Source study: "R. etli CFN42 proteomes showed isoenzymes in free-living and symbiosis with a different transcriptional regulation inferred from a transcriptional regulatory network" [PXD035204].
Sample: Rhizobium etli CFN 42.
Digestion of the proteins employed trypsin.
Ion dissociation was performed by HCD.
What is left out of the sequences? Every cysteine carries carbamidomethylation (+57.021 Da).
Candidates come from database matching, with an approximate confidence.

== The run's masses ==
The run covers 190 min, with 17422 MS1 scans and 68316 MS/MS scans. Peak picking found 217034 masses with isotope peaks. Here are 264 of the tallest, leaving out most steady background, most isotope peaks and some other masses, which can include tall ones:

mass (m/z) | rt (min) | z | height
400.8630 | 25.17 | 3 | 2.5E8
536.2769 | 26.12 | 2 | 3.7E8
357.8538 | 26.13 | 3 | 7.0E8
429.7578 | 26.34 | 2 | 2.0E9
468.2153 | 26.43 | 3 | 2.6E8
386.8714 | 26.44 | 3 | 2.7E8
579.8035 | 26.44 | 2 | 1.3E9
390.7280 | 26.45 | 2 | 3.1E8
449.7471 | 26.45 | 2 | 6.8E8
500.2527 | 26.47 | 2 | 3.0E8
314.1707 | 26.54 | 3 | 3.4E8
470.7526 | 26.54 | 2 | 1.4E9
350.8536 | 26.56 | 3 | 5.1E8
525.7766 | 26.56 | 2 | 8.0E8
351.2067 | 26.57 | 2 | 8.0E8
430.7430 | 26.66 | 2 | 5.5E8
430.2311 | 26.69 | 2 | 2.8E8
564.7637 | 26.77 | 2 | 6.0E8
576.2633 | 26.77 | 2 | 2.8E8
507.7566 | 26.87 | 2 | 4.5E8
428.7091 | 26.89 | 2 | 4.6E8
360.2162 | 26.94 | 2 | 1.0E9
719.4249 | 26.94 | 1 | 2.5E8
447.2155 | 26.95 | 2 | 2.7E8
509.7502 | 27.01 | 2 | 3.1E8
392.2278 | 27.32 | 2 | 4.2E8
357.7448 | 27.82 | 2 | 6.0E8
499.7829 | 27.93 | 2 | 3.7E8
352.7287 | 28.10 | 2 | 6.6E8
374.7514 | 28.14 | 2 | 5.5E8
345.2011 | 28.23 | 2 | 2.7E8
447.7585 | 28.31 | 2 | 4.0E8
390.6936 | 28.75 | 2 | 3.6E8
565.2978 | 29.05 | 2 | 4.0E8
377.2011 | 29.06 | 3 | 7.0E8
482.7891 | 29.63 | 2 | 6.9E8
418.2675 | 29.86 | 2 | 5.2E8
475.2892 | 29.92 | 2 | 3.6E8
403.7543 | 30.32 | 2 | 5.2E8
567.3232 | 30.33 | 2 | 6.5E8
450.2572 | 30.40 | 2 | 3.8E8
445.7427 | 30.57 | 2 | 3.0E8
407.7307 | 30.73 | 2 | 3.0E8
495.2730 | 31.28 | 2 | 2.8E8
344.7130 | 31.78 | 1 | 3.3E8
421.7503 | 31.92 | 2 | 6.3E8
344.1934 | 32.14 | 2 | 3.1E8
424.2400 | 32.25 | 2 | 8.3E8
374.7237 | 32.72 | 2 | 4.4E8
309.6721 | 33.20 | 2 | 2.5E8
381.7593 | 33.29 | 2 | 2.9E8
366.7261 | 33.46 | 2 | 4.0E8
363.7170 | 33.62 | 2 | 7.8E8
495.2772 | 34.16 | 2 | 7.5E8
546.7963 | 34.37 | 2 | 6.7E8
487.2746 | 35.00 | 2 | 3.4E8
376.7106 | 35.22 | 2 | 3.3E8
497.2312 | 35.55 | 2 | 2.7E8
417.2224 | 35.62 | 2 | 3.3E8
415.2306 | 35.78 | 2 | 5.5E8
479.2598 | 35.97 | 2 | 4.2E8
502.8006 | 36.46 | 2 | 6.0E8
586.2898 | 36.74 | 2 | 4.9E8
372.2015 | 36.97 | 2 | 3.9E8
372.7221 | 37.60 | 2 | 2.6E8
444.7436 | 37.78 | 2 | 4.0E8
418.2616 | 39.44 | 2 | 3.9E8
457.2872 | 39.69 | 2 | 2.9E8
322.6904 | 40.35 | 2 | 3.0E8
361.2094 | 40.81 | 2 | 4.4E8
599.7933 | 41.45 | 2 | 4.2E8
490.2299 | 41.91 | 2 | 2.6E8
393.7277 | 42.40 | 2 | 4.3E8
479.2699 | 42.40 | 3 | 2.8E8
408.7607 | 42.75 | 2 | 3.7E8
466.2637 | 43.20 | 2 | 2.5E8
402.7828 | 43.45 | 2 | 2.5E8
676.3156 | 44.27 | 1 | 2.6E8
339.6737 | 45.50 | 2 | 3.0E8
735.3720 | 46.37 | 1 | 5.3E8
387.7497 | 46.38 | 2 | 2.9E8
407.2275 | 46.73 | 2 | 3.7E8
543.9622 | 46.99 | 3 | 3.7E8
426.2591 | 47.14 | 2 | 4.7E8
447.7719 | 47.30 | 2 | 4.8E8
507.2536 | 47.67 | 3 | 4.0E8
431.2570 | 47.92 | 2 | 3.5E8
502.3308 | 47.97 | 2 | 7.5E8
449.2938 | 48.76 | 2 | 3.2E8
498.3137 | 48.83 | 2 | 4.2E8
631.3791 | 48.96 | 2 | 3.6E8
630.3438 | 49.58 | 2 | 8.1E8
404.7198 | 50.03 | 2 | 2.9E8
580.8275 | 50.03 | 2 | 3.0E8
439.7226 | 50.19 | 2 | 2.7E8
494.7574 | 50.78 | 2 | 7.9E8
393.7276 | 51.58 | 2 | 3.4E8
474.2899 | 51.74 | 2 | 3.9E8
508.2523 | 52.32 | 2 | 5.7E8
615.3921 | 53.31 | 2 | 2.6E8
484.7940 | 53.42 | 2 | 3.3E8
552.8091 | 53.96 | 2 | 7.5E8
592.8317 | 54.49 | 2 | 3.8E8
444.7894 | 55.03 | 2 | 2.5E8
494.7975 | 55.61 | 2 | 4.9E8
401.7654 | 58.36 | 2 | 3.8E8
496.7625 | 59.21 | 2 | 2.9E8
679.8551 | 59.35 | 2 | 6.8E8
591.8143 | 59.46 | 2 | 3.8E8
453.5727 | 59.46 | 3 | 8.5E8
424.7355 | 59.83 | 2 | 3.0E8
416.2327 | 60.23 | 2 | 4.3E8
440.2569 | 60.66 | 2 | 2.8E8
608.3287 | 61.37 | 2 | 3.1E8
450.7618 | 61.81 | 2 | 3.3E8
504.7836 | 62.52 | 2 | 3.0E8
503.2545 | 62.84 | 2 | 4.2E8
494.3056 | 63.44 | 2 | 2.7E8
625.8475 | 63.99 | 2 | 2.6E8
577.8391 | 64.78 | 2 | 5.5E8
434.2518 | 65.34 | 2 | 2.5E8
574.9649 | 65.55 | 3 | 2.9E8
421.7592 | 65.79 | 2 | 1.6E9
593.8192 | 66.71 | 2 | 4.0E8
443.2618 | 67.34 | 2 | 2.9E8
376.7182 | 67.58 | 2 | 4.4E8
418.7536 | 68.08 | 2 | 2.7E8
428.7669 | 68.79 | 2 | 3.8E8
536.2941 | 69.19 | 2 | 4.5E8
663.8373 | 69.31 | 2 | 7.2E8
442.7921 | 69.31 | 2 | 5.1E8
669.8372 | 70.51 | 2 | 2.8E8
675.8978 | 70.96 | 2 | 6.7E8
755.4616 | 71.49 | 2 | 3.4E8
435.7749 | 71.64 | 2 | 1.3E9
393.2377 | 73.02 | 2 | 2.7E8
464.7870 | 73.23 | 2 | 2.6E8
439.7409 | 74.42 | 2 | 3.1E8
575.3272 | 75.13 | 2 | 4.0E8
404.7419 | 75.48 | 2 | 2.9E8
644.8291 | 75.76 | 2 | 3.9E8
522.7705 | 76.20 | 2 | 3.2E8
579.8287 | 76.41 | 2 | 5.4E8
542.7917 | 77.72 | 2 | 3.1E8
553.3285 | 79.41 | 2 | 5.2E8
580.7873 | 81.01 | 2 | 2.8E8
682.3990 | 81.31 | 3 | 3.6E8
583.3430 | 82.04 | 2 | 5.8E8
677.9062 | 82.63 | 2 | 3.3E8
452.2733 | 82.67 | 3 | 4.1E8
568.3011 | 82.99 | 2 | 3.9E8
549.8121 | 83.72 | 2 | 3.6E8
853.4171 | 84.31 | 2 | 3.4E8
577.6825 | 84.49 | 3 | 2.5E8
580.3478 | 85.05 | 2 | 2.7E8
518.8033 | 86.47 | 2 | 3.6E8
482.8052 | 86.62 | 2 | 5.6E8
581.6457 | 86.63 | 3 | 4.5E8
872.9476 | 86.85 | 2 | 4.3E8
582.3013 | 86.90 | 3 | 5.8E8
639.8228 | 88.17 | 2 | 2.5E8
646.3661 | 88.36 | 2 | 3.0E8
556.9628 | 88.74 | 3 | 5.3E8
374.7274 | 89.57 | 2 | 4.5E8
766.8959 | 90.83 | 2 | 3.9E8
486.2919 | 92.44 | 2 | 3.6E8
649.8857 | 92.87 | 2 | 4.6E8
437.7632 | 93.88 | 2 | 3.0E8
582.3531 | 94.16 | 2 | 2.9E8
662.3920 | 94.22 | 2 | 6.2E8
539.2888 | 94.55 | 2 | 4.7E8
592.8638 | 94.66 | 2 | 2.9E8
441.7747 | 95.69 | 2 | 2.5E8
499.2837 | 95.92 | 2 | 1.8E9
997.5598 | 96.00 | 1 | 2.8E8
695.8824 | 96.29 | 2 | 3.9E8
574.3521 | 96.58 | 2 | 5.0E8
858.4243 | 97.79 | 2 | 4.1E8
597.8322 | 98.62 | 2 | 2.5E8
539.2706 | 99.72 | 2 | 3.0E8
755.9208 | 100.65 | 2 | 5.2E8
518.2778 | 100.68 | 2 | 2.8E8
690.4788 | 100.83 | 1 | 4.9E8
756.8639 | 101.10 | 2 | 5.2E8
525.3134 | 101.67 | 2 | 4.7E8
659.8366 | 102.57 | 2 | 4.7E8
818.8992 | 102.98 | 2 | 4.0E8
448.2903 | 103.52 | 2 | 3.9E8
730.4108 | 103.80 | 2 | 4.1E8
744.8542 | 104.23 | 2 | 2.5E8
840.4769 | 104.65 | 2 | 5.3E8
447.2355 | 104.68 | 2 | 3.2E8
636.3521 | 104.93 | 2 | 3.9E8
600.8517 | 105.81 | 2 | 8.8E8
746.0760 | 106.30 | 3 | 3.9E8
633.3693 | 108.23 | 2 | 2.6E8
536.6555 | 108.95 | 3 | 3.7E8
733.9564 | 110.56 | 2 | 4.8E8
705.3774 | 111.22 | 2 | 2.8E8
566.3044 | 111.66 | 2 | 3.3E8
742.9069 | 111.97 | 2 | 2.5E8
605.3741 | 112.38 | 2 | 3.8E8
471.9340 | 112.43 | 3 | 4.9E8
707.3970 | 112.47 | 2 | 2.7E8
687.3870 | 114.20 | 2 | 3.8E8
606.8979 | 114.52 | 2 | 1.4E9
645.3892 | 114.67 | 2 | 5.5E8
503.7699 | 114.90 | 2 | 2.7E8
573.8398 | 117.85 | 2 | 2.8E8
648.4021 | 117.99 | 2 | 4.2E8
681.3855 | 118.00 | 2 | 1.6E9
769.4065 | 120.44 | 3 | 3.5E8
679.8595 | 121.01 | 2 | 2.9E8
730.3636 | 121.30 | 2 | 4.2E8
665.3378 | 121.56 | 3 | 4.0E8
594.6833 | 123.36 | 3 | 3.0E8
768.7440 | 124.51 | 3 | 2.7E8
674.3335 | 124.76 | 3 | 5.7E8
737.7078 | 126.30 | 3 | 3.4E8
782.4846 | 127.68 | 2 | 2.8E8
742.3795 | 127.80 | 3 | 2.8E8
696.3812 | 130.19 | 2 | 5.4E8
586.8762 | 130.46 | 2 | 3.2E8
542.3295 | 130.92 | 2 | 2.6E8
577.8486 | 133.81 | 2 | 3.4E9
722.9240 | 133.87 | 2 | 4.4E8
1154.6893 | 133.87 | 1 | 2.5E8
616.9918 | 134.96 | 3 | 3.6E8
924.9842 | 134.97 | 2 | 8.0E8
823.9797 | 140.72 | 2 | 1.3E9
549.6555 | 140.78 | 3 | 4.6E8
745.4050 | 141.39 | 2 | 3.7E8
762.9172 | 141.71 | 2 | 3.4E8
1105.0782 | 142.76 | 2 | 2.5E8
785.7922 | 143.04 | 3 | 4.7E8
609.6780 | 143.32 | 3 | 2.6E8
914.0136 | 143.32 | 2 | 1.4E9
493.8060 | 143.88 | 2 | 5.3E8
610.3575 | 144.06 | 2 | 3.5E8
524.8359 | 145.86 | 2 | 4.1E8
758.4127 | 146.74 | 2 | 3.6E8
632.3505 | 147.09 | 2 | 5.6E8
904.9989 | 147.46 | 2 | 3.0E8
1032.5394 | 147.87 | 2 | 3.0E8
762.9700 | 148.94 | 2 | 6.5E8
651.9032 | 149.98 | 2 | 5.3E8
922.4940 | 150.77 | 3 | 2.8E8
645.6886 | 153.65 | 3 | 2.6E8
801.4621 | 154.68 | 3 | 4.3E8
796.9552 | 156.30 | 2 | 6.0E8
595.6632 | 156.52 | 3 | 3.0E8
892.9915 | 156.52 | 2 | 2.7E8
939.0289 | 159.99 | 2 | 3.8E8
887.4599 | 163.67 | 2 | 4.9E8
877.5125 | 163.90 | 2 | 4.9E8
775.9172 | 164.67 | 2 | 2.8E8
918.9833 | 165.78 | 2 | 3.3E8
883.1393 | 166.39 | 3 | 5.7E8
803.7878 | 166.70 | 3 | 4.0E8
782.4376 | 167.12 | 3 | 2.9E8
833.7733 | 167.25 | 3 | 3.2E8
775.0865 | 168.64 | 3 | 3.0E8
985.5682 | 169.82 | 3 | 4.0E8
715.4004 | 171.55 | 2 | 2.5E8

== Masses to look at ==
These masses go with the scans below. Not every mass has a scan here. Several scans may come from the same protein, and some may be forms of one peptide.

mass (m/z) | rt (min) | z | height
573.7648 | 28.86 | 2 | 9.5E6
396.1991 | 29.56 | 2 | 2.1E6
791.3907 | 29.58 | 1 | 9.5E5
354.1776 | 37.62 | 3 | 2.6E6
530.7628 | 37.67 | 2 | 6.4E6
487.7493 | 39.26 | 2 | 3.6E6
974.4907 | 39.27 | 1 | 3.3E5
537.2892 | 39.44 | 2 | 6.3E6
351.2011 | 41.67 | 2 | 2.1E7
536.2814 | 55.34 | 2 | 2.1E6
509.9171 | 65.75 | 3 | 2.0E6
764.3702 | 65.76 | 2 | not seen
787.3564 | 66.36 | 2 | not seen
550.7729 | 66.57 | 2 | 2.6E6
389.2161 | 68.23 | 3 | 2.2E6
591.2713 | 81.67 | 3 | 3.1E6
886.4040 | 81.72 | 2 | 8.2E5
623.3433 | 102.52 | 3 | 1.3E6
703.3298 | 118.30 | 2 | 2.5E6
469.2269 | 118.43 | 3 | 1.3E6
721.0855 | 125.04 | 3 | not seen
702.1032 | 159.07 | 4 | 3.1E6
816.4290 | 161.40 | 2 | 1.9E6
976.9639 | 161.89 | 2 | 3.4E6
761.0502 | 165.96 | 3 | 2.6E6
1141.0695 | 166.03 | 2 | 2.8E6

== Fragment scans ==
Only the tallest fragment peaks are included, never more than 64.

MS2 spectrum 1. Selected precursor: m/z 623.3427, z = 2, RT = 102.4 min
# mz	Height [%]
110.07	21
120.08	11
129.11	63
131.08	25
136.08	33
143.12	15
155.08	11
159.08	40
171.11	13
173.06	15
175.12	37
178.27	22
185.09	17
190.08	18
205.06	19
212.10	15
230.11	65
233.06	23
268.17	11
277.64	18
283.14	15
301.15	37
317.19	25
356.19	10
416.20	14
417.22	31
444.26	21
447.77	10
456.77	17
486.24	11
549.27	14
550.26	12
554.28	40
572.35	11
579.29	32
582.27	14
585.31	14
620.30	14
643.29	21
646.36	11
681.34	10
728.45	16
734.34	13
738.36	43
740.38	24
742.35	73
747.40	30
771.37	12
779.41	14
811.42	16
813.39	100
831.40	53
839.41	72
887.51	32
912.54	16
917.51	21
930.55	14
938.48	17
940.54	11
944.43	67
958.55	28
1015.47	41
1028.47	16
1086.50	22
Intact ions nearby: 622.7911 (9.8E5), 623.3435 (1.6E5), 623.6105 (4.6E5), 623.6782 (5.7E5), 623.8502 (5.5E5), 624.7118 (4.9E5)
Assignments: -
Top candidate: not identified

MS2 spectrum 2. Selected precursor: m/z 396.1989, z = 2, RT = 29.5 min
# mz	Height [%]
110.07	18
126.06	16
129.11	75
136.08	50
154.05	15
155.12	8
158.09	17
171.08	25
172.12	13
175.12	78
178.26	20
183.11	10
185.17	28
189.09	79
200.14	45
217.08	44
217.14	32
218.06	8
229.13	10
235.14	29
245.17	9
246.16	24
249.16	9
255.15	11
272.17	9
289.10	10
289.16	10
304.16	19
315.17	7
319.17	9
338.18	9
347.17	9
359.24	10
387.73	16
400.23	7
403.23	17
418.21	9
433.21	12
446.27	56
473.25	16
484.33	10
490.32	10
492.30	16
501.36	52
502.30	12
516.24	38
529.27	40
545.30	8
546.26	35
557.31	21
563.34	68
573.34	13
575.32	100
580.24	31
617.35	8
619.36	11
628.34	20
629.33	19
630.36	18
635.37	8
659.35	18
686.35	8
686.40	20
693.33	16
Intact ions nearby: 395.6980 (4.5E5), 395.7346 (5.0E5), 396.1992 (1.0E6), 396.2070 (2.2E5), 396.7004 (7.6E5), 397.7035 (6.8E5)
Assignments:
* 575.32 = y5
* 189.09 = a2
* 175.12 = y1
* 446.27 = y4
* 217.08 = b2
* 246.16 = y2
* 557.31 = y5-H2O
* 158.09 = y1-NH3
* 229.13 = y2-NH3
* 359.24 = y3
* 686.35 = y6-H2O
Top candidate: SEESLAR (99%)
Protein: Probable zinc-dependent oxidoreductase protein (RHE_PF00011, Q2JZT1)

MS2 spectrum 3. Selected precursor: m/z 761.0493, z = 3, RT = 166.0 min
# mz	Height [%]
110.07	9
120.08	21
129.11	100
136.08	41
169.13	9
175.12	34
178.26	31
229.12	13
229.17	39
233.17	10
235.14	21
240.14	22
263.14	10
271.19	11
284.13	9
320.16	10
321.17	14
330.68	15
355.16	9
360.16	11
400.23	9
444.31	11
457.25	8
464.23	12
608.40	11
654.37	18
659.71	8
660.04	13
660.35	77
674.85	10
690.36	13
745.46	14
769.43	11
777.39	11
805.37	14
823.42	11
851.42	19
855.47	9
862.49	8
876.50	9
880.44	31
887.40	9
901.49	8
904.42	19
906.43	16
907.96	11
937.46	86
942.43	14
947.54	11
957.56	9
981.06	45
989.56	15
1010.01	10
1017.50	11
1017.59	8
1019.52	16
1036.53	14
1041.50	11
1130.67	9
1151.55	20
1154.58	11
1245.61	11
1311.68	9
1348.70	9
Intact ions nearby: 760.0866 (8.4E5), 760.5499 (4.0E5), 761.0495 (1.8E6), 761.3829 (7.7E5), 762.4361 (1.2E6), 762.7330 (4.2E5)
Assignments:
* 937.46 = y9
* 660.35 = y6
* 136.08 = immonium Y
* 175.12 = y1
* 880.44 = y8
* 120.08 = immonium F
* 1151.55 = y11
* 904.42 = b10
* 330.68 = y6++
* 1036.53 = y10
* 464.23 = y4
* 1017.50 = b11
* 823.42 = y7
* 1245.61 = b13
* 233.17 = a2
* 887.40 = b10-NH3
Top candidate: LFANDTAGGGILDVGGYPVSMAR (90%)
Protein: Probable oxidoreductase protein (RHE_PB00146, Q2K271)

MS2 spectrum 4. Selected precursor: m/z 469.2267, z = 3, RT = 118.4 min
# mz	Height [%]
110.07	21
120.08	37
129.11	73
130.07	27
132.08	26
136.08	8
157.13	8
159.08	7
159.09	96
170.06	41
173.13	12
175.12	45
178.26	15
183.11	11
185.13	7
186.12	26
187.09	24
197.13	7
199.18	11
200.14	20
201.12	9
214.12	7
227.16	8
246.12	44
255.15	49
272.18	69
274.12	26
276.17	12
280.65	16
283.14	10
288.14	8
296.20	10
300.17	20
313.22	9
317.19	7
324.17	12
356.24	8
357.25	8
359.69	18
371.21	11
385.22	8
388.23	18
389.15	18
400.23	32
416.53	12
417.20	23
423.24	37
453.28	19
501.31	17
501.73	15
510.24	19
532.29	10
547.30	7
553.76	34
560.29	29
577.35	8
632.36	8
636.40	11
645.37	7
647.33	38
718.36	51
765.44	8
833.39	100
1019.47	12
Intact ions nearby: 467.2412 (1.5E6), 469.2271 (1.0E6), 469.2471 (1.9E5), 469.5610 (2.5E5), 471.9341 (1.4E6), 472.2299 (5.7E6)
Assignments:
* 833.39 = y7
* 159.09 = immonium W
* 272.18 = a2
* 718.36 = y6
* 175.12 = y1
* 246.12 = SW-CO internal
* 647.33 = y5
* 423.24 = y3
* 120.08 = immonium F
* 553.76 = y9++
* 560.29 = y4
* 274.12 = SW internal
* 417.20 = y7++
* 110.07 = immonium H
* 300.17 = b2
* 510.24 = y8++
* 389.15 = SWD internal
* 359.69 = y6++
* 280.65 = y4++
* 501.73 = y8-NH3++
* 276.17 = y2
* 324.17 = y5++
* 1019.47 = y8
* 173.13 = LS-CO internal
* 183.11 = LS-H2O internal
* 201.12 = LS internal
* 159.08 = AS internal
Top candidate: WLSWDASHFTR (99%)
Protein: Glutathione S-transferase protein (gstch5, Q2KBA4)

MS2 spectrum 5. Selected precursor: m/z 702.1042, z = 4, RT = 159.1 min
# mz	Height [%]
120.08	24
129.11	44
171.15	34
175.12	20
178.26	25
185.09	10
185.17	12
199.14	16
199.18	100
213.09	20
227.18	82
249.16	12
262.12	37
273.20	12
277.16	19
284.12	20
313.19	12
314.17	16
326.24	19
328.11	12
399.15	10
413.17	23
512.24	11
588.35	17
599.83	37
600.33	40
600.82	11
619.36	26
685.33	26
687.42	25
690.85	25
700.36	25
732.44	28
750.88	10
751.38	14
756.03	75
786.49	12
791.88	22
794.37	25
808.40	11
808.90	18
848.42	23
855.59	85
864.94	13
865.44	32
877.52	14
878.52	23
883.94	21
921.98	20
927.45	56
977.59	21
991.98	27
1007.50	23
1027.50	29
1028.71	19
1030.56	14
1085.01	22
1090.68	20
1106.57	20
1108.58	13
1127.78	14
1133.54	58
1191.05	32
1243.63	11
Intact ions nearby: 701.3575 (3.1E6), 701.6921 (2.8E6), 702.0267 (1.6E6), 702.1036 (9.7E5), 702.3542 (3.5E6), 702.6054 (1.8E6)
Assignments:
* 199.18 = a2
* 227.18 = b2
* 756.03 = y20+++
* 1133.54 = y20++
* 927.45 = y16++
* 171.15 = VV-CO internal
* 1191.05 = y21++
* 1027.50 = y18++
* 732.44 = y6
* 991.98 = y17++
* 619.36 = y5
* 685.33 = y18+++
* 794.37 = y21+++
* 690.85 = y11++
* 120.08 = immonium F
* 1007.50 = y8
* 848.42 = y14++
* 413.17 = PDAE internal
* 1085.01 = y19++
* 791.88 = y13++
* 883.94 = y15++
* 284.12 = PDA internal
* 213.09 = DP internal
* 1106.57 = y9
* 175.12 = y1
* 326.24 = b3
* 199.14 = VV internal
* 314.17 = VVD internal
* 328.11 = DPD internal
* 1243.63 = y10
* 185.09 = PS internal
* 399.15 = DPDA internal
Top candidate: LLVVDPDAESALSDHHVCDLPSFLR (99%)
Protein: S-adenosylmethionine:tRNA ribosyltransferase-isomerase (queA, Q2K8D6)

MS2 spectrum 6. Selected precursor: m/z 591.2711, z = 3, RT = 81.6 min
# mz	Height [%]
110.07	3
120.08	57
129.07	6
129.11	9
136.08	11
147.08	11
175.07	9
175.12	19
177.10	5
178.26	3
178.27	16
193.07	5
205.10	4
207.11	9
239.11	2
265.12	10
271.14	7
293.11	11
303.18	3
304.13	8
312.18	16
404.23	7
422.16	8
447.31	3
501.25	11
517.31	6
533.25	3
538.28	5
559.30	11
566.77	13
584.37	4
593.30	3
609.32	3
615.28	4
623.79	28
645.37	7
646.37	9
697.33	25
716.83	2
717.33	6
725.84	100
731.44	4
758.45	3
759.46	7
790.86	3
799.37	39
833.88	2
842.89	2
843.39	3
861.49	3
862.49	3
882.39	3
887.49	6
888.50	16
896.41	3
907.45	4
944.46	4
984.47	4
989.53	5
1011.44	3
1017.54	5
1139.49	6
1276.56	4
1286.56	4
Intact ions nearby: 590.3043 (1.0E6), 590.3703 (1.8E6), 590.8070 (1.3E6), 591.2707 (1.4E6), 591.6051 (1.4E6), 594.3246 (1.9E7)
Assignments:
* 725.84 = y12++
* 120.08 = immonium F
* 799.37 = y13++
* 623.79 = y10++
* 697.33 = y11++
* 175.12 = y1
* 312.18 = y2
* 566.77 = y9++
* 501.25 = y8++
* 147.08 = a2
* 136.08 = immonium Y
* 175.07 = b2
* 304.13 = b3-H2O
* 717.33 = y12-NH3++
* 177.10 = FG-CO internal
* 538.28 = y4
* 205.10 = FG internal
* 615.28 = y10-NH3++
* 984.47 = y8-NH3
* 944.46 = y7
* 843.39 = y14++ 13C
* 110.07 = immonium H
* 533.25 = y13+++
* 790.86 = y13-NH3++
* 716.83 = y12-H2O++
* 842.89 = y14++
* 833.88 = y14-H2O++
Top candidate: SSFGFNMGSYRPEHR (99%)
Protein: Probable oxidoreductase protein (RHE_PB00146, Q2K271)

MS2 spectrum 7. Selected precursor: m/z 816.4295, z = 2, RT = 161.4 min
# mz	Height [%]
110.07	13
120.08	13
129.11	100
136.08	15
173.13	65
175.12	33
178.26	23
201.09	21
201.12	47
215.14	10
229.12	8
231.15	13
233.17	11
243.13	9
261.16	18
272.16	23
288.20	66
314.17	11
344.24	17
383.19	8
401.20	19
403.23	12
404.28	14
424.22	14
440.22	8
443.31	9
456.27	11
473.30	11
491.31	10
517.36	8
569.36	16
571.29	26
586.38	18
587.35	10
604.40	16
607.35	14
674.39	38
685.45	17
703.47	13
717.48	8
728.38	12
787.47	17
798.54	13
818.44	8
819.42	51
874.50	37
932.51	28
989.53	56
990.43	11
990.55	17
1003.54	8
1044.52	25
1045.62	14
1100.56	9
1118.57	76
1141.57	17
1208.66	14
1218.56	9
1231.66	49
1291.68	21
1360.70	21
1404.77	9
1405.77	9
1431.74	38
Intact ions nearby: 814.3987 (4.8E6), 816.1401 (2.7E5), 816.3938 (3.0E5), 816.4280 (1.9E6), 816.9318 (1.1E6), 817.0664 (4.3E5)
Assignments:
* 1118.57 = y10
* 288.20 = y2
* 173.13 = a2
* 989.53 = y9
* 1231.66 = y11
* 201.12 = b2
* 674.39 = y6
* 1431.74 = y13
* 874.50 = y8
* 175.12 = y1
* 272.16 = b3
* 201.09 = AE internal
* 1360.70 = y12
* 401.20 = b4
* 787.47 = y7
* 403.23 = y3
* 314.17 = AEL internal
* 215.14 = EL-CO internal
* 587.35 = y5
* 1100.56 = y10-H2O
* 243.13 = EL internal
* 383.19 = b4-H2O
* 229.12 = LD internal
Top candidate: TVAELEDSLSALDIR (99%)
Protein: Probable oxidoreductase protein (RHE_PB00146, Q2K271)

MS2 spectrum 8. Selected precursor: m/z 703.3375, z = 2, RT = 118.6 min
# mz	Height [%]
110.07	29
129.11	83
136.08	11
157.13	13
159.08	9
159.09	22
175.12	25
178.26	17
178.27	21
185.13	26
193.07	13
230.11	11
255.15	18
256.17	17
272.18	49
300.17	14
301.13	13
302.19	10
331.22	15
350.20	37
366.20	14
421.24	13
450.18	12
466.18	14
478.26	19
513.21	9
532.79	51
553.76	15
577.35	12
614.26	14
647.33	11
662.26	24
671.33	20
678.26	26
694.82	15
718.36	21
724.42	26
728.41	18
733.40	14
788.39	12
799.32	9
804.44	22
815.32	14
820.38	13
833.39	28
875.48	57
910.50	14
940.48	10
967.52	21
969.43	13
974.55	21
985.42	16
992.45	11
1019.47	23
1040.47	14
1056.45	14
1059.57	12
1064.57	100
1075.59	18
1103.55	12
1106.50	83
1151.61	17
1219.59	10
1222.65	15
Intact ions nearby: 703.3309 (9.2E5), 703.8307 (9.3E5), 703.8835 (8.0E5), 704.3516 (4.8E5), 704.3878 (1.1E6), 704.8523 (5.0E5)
The same neutral mass as scan 4, in a different charge state and at about the same time. Shared peaks include scan 4's b2, y1, y5, y6, y7, y8 and y9++.
Assignments:
* 1106.50 = y9
* 272.18 = a2
* 110.07 = immonium H
* 833.39 = y7
* 175.12 = y1
* 1019.47 = y8
* 159.09 = immonium W
* 718.36 = y6
* 553.76 = y9++
* 694.82 = p-NH3++
* 300.17 = b2
* 647.33 = y5
* 1219.59 = y10
Top candidate: WLSWDASHFTR (99%)
Protein: Glutathione S-transferase protein (gstch5, Q2KBA4)

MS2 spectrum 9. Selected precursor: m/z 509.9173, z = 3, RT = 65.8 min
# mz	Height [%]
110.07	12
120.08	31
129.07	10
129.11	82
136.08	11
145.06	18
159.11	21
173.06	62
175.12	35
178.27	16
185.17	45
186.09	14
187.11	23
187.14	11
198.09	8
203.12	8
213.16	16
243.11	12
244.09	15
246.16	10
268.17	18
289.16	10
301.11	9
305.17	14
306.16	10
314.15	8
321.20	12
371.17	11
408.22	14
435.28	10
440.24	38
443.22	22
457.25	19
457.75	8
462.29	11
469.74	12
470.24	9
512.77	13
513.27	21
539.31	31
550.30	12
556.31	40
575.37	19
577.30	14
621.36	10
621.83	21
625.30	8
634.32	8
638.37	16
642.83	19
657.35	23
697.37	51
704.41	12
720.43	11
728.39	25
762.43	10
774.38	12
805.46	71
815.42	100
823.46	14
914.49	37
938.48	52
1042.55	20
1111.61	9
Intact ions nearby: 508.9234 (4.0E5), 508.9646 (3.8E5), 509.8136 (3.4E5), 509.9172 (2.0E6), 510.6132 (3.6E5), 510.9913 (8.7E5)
Assignments:
* 815.42 = y7
* 173.06 = b2
* 556.31 = y4
* 914.49 = y8
* 175.12 = y1
* 728.39 = y6
* 657.35 = y5
* 443.22 = y3
* 513.27 = y9-NH3++
* 1042.55 = y9
* 642.83 = y12++
* 145.06 = a2
* 244.09 = b3
* 577.30 = y10-NH3++
* 186.09 = GAG internal
* 408.22 = y7++
* 512.77 = y9-H2O++
* 110.07 = immonium H
* 243.11 = GGQ internal
* 371.17 = GGQQ internal
* 306.16 = y2
* 301.11 = b4
* 314.15 = GQQ internal
* 457.75 = y8++
* 634.32 = y12-NH3++
Top candidate: DGAGGQQVSATLHMR (99%)
Protein: S-adenosylmethionine:tRNA ribosyltransferase-isomerase (queA, Q2K8D6)

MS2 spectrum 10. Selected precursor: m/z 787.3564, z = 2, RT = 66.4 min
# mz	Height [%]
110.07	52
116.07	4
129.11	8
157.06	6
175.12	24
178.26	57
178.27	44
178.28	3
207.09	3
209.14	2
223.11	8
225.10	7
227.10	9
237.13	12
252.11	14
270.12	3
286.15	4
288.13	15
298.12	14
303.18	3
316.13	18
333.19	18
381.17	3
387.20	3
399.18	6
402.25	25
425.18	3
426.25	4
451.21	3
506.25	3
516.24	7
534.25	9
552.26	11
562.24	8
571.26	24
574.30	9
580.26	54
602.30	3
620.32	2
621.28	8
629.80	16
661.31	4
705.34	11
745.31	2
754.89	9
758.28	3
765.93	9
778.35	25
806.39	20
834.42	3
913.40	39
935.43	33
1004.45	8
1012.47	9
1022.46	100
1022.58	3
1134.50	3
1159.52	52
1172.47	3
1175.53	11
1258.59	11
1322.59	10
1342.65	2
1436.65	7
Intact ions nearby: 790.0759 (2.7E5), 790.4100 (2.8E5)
Assignments:
* 1022.46 = y9
* 580.26 = y10++
* 1159.52 = y10
* 110.07 = immonium H
* 935.43 = y8
* 402.25 = y3
* 778.35 = p-H2O++
* 571.26 = y10-H2O++
* 175.12 = y1
* 806.39 = y7
* 316.13 = b2
* 629.80 = y11++
* 288.13 = a2
* 298.12 = b2-H2O
* 237.13 = VH internal
* 1258.59 = y11
* 705.34 = y6
* 552.26 = b4
* 534.25 = b4-H2O
* 574.30 = y5
* 621.28 = b5-H2O
* 1004.45 = y9-H2O
* 225.10 = HS internal
* 286.15 = y2-NH3
* 207.09 = HS-H2O internal
* 387.20 = a3
* 1172.47 = b10
* 303.18 = y2
* 209.14 = VH-CO internal
Top candidate: EWVHSETMGDVQR (99%)
Protein: Probable zinc-dependent oxidoreductase protein (RHE_PF00011, Q2JZT1)

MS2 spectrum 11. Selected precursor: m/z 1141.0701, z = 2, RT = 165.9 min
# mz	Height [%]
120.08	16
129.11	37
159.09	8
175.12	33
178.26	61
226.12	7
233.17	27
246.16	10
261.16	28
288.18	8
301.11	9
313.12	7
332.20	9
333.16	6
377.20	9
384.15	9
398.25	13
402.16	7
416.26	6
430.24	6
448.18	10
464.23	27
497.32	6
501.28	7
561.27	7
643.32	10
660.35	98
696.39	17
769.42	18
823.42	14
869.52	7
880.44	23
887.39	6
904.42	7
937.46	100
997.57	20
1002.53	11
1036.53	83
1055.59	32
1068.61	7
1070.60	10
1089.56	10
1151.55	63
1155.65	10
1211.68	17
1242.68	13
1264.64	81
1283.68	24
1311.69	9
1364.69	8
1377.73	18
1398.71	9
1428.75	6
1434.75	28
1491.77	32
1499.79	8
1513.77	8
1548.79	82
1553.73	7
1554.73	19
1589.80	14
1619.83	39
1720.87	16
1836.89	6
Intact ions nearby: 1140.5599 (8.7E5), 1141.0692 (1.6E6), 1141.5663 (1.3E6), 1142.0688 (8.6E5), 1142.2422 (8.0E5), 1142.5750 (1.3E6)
Same neutral mass as scan 3, at another charge and at about the same time. Shared peaks include that scan's y1, y4, y6, y7, y8, y9, y10 and y11.
Assignments:
* 937.46 = y9
* 660.35 = y6
* 1036.53 = y10
* 1548.79 = y16
* 1264.64 = y12
* 1151.55 = y11
* 1619.83 = y17
* 175.12 = y1
* 1491.77 = y15
* 1434.75 = y14
* 261.16 = b2
* 233.17 = a2
* 464.23 = y4
* 880.44 = y8
* 1377.73 = y13
* 120.08 = immonium F
* 1720.87 = y18
* 823.42 = y7
* 448.18 = FAND internal
* 246.16 = y2
* 643.32 = y6-NH3
* 377.20 = y3
* 332.20 = b3
* 301.11 = AND internal
* 402.16 = ANDT internal
* 561.27 = b5
* 904.42 = b10
* 887.39 = b10-NH3
* 333.16 = FAN internal
Top candidate: LFANDTAGGGILDVGGYPVSMAR (99%)
Protein: Probable oxidoreductase protein (RHE_PB00146, Q2K271)

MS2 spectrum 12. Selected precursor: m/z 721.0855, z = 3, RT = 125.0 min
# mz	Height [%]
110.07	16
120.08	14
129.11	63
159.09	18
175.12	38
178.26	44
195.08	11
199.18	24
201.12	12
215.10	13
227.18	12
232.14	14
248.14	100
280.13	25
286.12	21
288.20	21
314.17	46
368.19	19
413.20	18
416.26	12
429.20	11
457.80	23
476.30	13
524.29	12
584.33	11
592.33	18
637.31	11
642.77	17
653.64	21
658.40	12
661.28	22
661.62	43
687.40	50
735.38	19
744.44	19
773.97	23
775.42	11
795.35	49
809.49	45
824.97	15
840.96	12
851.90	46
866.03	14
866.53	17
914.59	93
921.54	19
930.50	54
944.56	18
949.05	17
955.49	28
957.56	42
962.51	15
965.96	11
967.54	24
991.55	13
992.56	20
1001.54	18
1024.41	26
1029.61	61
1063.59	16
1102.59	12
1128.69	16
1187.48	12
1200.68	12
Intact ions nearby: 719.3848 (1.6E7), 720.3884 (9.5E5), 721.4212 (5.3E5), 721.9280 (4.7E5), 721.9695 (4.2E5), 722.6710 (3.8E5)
Assignments: -
Top candidate: no reliable match

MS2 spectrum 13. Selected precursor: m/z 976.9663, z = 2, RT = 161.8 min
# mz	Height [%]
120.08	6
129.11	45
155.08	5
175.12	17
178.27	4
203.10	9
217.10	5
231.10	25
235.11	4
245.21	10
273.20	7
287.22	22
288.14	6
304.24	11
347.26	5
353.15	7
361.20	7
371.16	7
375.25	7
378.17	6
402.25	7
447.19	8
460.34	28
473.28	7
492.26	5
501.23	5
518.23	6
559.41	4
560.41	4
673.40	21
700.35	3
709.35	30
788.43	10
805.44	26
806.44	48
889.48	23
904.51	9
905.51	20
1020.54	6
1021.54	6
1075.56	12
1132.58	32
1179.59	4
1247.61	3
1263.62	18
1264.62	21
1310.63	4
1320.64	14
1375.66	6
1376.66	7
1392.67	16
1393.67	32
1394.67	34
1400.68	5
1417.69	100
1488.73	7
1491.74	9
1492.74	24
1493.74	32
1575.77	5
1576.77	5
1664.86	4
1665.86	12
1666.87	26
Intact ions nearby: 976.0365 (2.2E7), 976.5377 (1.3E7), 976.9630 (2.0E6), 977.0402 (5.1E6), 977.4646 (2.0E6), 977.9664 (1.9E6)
Assignments:
* 1417.69 = y13
* 1132.58 = y10
* 709.35 = y13++
* 231.10 = b2
* 889.48 = y8
* 673.40 = y6
* 1264.62 = y11 13C
* 1263.62 = y11
* 175.12 = y1
* 1320.64 = y12
* 1075.56 = y9
* 788.43 = y7
* 203.10 = a2
* 447.19 = b4-H2O
* 1488.73 = y14
* 473.28 = y4
* 402.25 = y3
* 120.08 = immonium F
* 378.17 = b3
* 518.23 = b5-H2O
* 288.14 = WT internal
* 155.08 = PG internal
* 1576.77 = y15 13C
* 1575.77 = y15
* 1400.68 = y13-NH3
* 217.10 = FS-H2O internal
* 235.11 = FS internal
* 700.35 = y13-H2O++
Top candidate: TEFSAPGMGWTDSIANLR (99%)
Protein: Probable oxidoreductase protein (RHE_PB00146, Q2K271)

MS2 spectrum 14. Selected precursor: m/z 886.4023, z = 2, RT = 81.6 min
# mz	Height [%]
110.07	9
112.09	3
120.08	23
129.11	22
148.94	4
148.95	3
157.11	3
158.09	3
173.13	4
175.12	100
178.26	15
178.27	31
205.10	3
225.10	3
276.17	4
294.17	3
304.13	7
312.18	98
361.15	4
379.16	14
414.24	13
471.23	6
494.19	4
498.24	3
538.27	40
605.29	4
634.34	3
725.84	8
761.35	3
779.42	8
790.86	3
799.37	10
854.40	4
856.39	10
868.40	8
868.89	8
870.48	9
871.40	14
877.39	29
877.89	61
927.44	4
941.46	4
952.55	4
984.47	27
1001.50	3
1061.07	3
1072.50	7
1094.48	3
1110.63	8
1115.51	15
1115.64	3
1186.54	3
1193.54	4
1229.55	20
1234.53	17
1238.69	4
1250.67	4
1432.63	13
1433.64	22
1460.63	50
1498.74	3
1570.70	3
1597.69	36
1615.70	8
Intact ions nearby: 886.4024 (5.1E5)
Same neutral mass as scan 6, at another charge and at about the same time. The peaks in common include scan 6's y1, y2, y4, y12++ and y13++.
Assignments:
* 175.12 = y1
* 312.18 = y2
* 877.89 = p-NH3++
* 1460.63 = b13
* 538.27 = y4
* 1597.69 = b14
* 877.39 = p-H2O++
* 984.47 = y8-NH3
* 120.08 = immonium F
* 1433.64 = y12-NH3
* 1229.55 = y10-NH3
* 1234.53 = b11
* 1115.51 = y9-NH3
* 379.16 = b4
* 1432.63 = a13
* 799.37 = y13++
* 110.07 = immonium H
* 725.84 = y12++
* 304.13 = b3-H2O
* 361.15 = b4-H2O
* 927.44 = y7-NH3
* 112.09 = immonium R-NH3
* 205.10 = FG internal
* 158.09 = y1-NH3
* 157.11 = y1-H2O
* 294.17 = y2-H2O
* 1001.50 = y8
* 790.86 = y13-NH3++
Top candidate: SSFGFNMGSYRPEHR (99%)
Protein: Probable oxidoreductase protein (RHE_PB00146, Q2K271)

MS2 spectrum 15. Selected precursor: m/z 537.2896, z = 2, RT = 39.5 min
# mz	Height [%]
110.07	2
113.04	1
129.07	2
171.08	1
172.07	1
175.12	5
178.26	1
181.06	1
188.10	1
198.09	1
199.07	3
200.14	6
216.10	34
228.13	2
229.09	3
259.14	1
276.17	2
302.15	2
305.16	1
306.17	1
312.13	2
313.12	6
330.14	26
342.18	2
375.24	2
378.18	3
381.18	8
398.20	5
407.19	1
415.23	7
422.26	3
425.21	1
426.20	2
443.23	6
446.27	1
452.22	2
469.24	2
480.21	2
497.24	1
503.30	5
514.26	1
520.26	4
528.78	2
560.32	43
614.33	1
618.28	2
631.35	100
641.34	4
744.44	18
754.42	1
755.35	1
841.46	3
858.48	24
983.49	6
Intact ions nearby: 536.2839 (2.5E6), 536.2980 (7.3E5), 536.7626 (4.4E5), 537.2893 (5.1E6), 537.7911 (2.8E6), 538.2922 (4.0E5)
Assignments:
* 631.35 = y7
* 560.32 = y6
* 216.10 = b2
* 330.14 = b3
* 858.48 = y9
* 744.44 = y8
* 415.23 = a4
* 443.23 = b4
* 313.12 = b3-NH3
* 200.14 = NI-CO internal
* 503.30 = y5
* 175.12 = y1
* 199.07 = b2-NH3
* 229.09 = NN internal
* 841.46 = y9-NH3
* 228.13 = NI internal
* 426.20 = b4-NH3
* 312.13 = b3-H2O
* 276.17 = y2
* 302.15 = a3
* 129.07 = AG internal
* 342.18 = NNI internal
* 375.24 = y3
* 528.78 = p-NH3++
* 188.10 = a2
* 497.24 = b5-NH3
* 259.14 = y2-NH3
* 198.09 = b2-H2O
* 614.33 = y7-NH3
* 425.21 = b4-H2O
* 446.27 = y4
* 514.26 = b5
Top candidate: TNNIAGGAVTR (99%)
Protein: Probable oxidoreductase protein (RHE_PB00146, Q2K271)

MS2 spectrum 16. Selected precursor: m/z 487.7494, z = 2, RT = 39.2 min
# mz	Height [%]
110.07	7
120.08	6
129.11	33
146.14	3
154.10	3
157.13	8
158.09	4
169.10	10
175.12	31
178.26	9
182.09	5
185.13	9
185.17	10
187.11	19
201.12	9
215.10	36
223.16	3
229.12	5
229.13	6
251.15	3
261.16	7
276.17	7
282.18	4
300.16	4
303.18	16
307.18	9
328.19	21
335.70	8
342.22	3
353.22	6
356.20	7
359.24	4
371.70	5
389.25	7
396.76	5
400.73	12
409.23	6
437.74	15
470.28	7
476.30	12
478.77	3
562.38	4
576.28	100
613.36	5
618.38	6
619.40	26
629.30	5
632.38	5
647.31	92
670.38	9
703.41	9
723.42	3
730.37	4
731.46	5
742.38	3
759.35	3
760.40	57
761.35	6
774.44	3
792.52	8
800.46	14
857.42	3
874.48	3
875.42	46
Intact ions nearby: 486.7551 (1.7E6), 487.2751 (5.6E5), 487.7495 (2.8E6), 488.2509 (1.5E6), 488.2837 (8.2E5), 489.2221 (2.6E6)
Assignments:
* 576.28 = y5
* 647.31 = y6
* 760.40 = y7
* 875.42 = y8
* 215.10 = b2
* 175.12 = y1
* 328.19 = b3
* 187.11 = a2
* 303.18 = y2
* 185.13 = LA internal
* 201.12 = DL-CO internal
* 157.13 = LA-CO internal
* 629.30 = y6-H2O
* 229.12 = DL internal
* 371.70 = y7-H2O++
* 158.09 = y1-NH3
* 300.16 = DLA internal
* 857.42 = y8-H2O
* 742.38 = y7-H2O
Top candidate: VDLASGEQR (99%)
Protein: Glutathione S-transferase protein (gstch5, Q2KBA4)

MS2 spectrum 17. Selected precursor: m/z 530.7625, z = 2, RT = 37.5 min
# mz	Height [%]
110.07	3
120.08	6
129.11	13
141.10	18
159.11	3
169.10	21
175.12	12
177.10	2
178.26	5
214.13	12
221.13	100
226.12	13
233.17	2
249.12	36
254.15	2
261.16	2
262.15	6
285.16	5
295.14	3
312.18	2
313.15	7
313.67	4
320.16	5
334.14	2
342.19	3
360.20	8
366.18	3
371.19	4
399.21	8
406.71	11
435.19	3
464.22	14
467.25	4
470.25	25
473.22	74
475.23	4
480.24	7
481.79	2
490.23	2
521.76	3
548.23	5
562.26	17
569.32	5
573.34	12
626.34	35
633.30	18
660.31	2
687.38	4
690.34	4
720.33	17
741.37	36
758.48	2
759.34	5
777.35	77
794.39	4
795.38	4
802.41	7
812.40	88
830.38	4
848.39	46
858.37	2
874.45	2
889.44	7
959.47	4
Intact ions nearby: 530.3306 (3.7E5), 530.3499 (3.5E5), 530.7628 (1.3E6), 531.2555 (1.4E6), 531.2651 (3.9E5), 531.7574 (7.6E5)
Assignments:
* 221.13 = a2
* 812.40 = y8
* 249.12 = b2
* 741.37 = y7
* 626.34 = y6
* 470.25 = y4
* 175.12 = y1
* 406.71 = y8++
* 399.21 = y3
* 480.24 = y9++
* 120.08 = immonium F
* 262.15 = y2
* 320.16 = b3
* 285.16 = y5++
* 569.32 = y5
* 794.39 = y8-H2O
* 313.67 = y6++
* 959.47 = y9
* 371.19 = y7++
* 795.38 = y8-NH3
* 110.07 = immonium H
* 521.76 = p-H2O++
* 435.19 = b4
* 334.14 = FAD internal
Top candidate: TFADGVAHSR (99%)
Protein: Probable oxidoreductase protein (RHE_PB00146, Q2K271)

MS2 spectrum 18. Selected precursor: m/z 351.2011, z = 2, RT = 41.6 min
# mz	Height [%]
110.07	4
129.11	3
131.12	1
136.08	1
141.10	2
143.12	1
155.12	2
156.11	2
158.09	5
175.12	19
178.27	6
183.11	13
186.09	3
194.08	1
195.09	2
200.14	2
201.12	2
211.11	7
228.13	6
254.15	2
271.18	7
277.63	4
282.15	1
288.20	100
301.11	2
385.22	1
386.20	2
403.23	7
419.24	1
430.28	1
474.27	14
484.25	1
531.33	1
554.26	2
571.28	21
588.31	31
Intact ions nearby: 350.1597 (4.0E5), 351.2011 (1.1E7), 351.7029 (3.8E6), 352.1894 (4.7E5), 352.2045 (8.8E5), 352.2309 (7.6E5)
Assignments:
* 288.20 = y2
* 175.12 = y1
* 474.27 = y4
* 271.18 = y2-NH3
* 403.23 = y3
* 228.13 = b3
* 158.09 = y1-NH3
* 200.14 = a3
* 386.20 = y3-NH3
* 385.22 = y3-H2O
Top candidate: GGIADLR (65%); else something else (35%)
Protein: Phospholipase D domain-containing protein (NXC12_PE00371, A0AAN1BNT8), if the peptide is right

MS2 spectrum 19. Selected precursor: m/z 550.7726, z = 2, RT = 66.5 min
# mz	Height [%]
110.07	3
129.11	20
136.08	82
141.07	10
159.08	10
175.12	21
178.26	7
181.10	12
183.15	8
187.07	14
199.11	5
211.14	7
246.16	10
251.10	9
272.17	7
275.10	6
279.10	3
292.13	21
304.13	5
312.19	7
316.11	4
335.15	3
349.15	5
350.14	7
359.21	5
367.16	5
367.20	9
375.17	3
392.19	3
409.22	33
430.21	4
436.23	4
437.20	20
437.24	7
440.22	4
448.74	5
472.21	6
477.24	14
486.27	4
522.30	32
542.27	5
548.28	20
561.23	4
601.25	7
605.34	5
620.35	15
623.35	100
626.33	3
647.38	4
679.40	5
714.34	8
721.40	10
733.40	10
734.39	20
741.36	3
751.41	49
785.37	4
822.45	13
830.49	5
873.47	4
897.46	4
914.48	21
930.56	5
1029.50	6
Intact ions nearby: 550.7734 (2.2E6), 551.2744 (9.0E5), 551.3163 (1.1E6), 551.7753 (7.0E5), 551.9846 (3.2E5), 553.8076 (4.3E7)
Assignments:
* 623.35 = y5
* 136.08 = immonium Y
* 751.41 = y6
* 409.22 = y3
* 522.30 = y4
* 175.12 = y1
* 292.13 = YQ internal
* 914.48 = y7
* 734.39 = y6-NH3
* 187.07 = b2
* 246.16 = y2
* 159.08 = a2
* 733.40 = y6-H2O
* 251.10 = DY-CO internal
* 367.20 = y6-H2O++
* 350.14 = b3
* 1029.50 = y8
* 448.74 = y7-H2O++
* 605.34 = y5-H2O
* 897.46 = y7-NH3
* 561.23 = b5-H2O
* 392.19 = y3-NH3
* 279.10 = DY internal
Top candidate: ADYQTIYAR (99%)
Protein: S-adenosylmethionine:tRNA ribosyltransferase-isomerase (queA, Q2K8D6)

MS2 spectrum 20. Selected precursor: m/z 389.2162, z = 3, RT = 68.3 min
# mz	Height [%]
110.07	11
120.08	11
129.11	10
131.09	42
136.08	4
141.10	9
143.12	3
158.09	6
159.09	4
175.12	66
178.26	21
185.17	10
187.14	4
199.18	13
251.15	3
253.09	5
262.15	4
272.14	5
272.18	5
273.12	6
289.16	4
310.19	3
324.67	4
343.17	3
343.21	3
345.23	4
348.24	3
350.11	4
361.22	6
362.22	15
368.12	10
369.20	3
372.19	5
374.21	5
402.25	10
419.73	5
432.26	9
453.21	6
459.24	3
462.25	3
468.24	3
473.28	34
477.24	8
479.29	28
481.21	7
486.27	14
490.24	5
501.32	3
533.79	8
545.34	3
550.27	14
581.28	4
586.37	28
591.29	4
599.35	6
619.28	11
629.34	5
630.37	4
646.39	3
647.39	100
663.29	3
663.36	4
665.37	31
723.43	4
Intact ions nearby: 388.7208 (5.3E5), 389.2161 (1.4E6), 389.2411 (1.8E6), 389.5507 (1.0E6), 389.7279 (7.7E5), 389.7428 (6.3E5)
Assignments:
* 175.12 = y1
* 473.28 = y4
* 586.37 = y5
* 362.22 = y6++
* 110.07 = immonium H
* 402.25 = y3
* 368.12 = DDH internal
* 185.17 = a2
* 533.79 = y9++
* 477.24 = y8++
* 481.21 = LDDH internal
* 158.09 = y1-NH3
* 419.73 = y7++
* 272.14 = y2-NH3
* 723.43 = y6
* 289.16 = y2
* 468.24 = y8-H2O++
Top candidate: VLDDHLAINR (99%)
Protein: Glutathione S-transferase protein (gstch5, Q2KBA4)

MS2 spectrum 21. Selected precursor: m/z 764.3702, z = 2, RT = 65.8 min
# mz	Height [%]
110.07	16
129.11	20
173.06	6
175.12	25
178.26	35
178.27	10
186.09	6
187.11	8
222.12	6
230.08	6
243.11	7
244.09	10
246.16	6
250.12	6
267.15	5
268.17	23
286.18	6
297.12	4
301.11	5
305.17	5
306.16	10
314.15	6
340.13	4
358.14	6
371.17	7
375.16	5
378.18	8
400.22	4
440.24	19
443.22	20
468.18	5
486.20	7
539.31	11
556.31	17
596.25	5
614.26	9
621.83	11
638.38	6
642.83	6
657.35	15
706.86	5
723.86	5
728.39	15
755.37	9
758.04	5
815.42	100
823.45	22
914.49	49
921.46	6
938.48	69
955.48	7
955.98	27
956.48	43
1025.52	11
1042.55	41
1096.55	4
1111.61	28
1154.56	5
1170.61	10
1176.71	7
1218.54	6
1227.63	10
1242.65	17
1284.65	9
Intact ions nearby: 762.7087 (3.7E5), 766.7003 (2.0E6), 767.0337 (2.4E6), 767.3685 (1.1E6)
Same neutral mass as scan 9, at another charge and at about the same time. The peaks in common include that scan's y3, y4, y5, y6, y7, y8, y9 and y12++.
Assignments:
* 815.42 = y7
* 914.49 = y8
* 1042.55 = y9
* 175.12 = y1
* 268.17 = ATL-H2O internal
* 443.22 = y3
* 556.31 = y4
* 110.07 = immonium H
* 657.35 = y5
* 728.39 = y6
* 1025.52 = y9-NH3
* 244.09 = b3
* 1227.63 = y11
* 1170.61 = y10
* 306.16 = y2
* 1284.65 = y12
* 614.26 = b7
* 755.37 = p-H2O++
* 187.11 = VS internal
* 486.20 = b6
* 371.17 = GGQQ internal
* 243.11 = GGQ internal
* 173.06 = b2
* 358.14 = b5
* 642.83 = y12++
* 186.09 = GQ internal
* 314.15 = GQQ internal
* 286.18 = ATL internal
* 301.11 = b4
* 468.18 = b6-H2O
* 596.25 = b7-H2O
* 706.86 = y14++
* 340.13 = b5-H2O
Top candidate: DGAGGQQVSATLHMR (99%)
Protein: S-adenosylmethionine:tRNA ribosyltransferase-isomerase (queA, Q2K8D6)

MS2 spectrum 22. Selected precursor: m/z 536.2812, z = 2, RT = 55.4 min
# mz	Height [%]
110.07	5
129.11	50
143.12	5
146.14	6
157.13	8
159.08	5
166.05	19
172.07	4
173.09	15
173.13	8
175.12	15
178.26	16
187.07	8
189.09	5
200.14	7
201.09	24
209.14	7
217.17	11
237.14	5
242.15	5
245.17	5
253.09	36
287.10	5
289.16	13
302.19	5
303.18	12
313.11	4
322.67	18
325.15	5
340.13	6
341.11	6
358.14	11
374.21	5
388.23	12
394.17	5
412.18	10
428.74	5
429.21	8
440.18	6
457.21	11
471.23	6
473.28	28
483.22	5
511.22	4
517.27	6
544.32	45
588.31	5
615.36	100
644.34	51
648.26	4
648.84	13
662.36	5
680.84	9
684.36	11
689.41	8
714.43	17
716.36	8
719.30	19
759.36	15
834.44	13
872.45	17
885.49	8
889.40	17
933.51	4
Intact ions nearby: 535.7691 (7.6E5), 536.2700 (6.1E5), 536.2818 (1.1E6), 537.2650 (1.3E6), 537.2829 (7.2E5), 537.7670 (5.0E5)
Assignments:
* 615.36 = y7
* 544.32 = y6
* 473.28 = y5
* 714.43 = y8
* 175.12 = y1
* 303.18 = y3
* 358.14 = b4
* 457.21 = b5
* 429.21 = a5
* 885.49 = y10
* 187.07 = b2
* 440.18 = b5-NH3
* 340.13 = b4-H2O
* 341.11 = b4-NH3
* 242.15 = VAA internal
* 159.08 = a2
* 287.10 = DGN internal
* 511.22 = b6-NH3
Top candidate: ADGNVAAGLAGR (99%)
Protein: Probable zinc-dependent oxidoreductase protein (RHE_PF00011, Q2JZT1)

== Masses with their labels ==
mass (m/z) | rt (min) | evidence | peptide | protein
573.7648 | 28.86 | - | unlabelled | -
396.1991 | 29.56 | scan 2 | SEESLAR | Probable zinc-dependent oxidoreductase protein (Q2JZT1)
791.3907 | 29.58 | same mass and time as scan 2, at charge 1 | SEESLAR | Probable zinc-dependent oxidoreductase protein (Q2JZT1)
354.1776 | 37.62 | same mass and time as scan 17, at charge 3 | TFADGVAHSR | Probable oxidoreductase protein (Q2K271)
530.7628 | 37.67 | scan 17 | TFADGVAHSR | Probable oxidoreductase protein (Q2K271)
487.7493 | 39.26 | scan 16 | VDLASGEQR | gstch5
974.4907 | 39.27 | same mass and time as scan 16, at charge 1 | VDLASGEQR | gstch5
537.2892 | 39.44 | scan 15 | TNNIAGGAVTR | Probable oxidoreductase protein (Q2K271)
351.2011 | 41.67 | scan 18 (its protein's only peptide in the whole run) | GGIADLR (uncertain) | Phospholipase D domain-containing protein (A0AAN1BNT8), if the peptide is right (rests on one peptide)
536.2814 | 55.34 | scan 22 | ADGNVAAGLAGR | Probable zinc-dependent oxidoreductase protein (Q2JZT1)
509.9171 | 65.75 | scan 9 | DGAGGQQVSATLHMR | queA
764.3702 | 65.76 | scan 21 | DGAGGQQVSATLHMR | queA
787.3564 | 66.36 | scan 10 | EWVHSETMGDVQR | Probable zinc-dependent oxidoreductase protein (Q2JZT1)
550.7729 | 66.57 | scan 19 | ADYQTIYAR | queA
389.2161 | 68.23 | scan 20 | VLDDHLAINR | gstch5
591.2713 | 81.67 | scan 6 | SSFGFNMGSYRPEHR | Probable oxidoreductase protein (Q2K271)
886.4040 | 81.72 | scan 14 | SSFGFNMGSYRPEHR | Probable oxidoreductase protein (Q2K271)
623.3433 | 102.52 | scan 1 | unlabelled | -
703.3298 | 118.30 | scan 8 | WLSWDASHFTR | gstch5
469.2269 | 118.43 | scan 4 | WLSWDASHFTR | gstch5
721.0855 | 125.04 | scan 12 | unlabelled | -
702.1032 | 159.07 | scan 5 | LLVVDPDAESALSDHHVCDLPSFLR | queA
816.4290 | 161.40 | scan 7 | TVAELEDSLSALDIR | Probable oxidoreductase protein (Q2K271)
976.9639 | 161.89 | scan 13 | TEFSAPGMGWTDSIANLR | Probable oxidoreductase protein (Q2K271)
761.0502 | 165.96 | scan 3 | LFANDTAGGGILDVGGYPVSMAR | Probable oxidoreductase protein (Q2K271)
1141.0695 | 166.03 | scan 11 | LFANDTAGGGILDVGGYPVSMAR | Probable oxidoreductase protein (Q2K271)

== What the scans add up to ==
- Scans 2, 10 and 22: 3 peptides of Probable zinc-dependent oxidoreductase protein (RHE_PF00011, Q2JZT1). These scans cover residues 175-181, 194-205 and 264-276 of its 322 residues.
- Scans 3, 6, 7, 11, 13, 14, 15 and 17: 6 peptides of Probable oxidoreductase protein (RHE_PB00146, Q2K271). These scans cover residues 20-29, 153-190, 311-328, 350-360 and 642-656 of its 667 residues.
- Scans 4, 8, 16 and 20: 3 peptides of Glutathione S-transferase protein (gstch5, Q2KBA4). These scans cover residues 30-38, 92-102 and 139-148 of its 201 residues.
- Scans 5, 9, 19 and 21: 3 peptides of S-adenosylmethionine:tRNA ribosyltransferase-isomerase (queA, Q2K8D6). These scans cover residues 28-52, 76-90 and 178-186 of its 361 residues.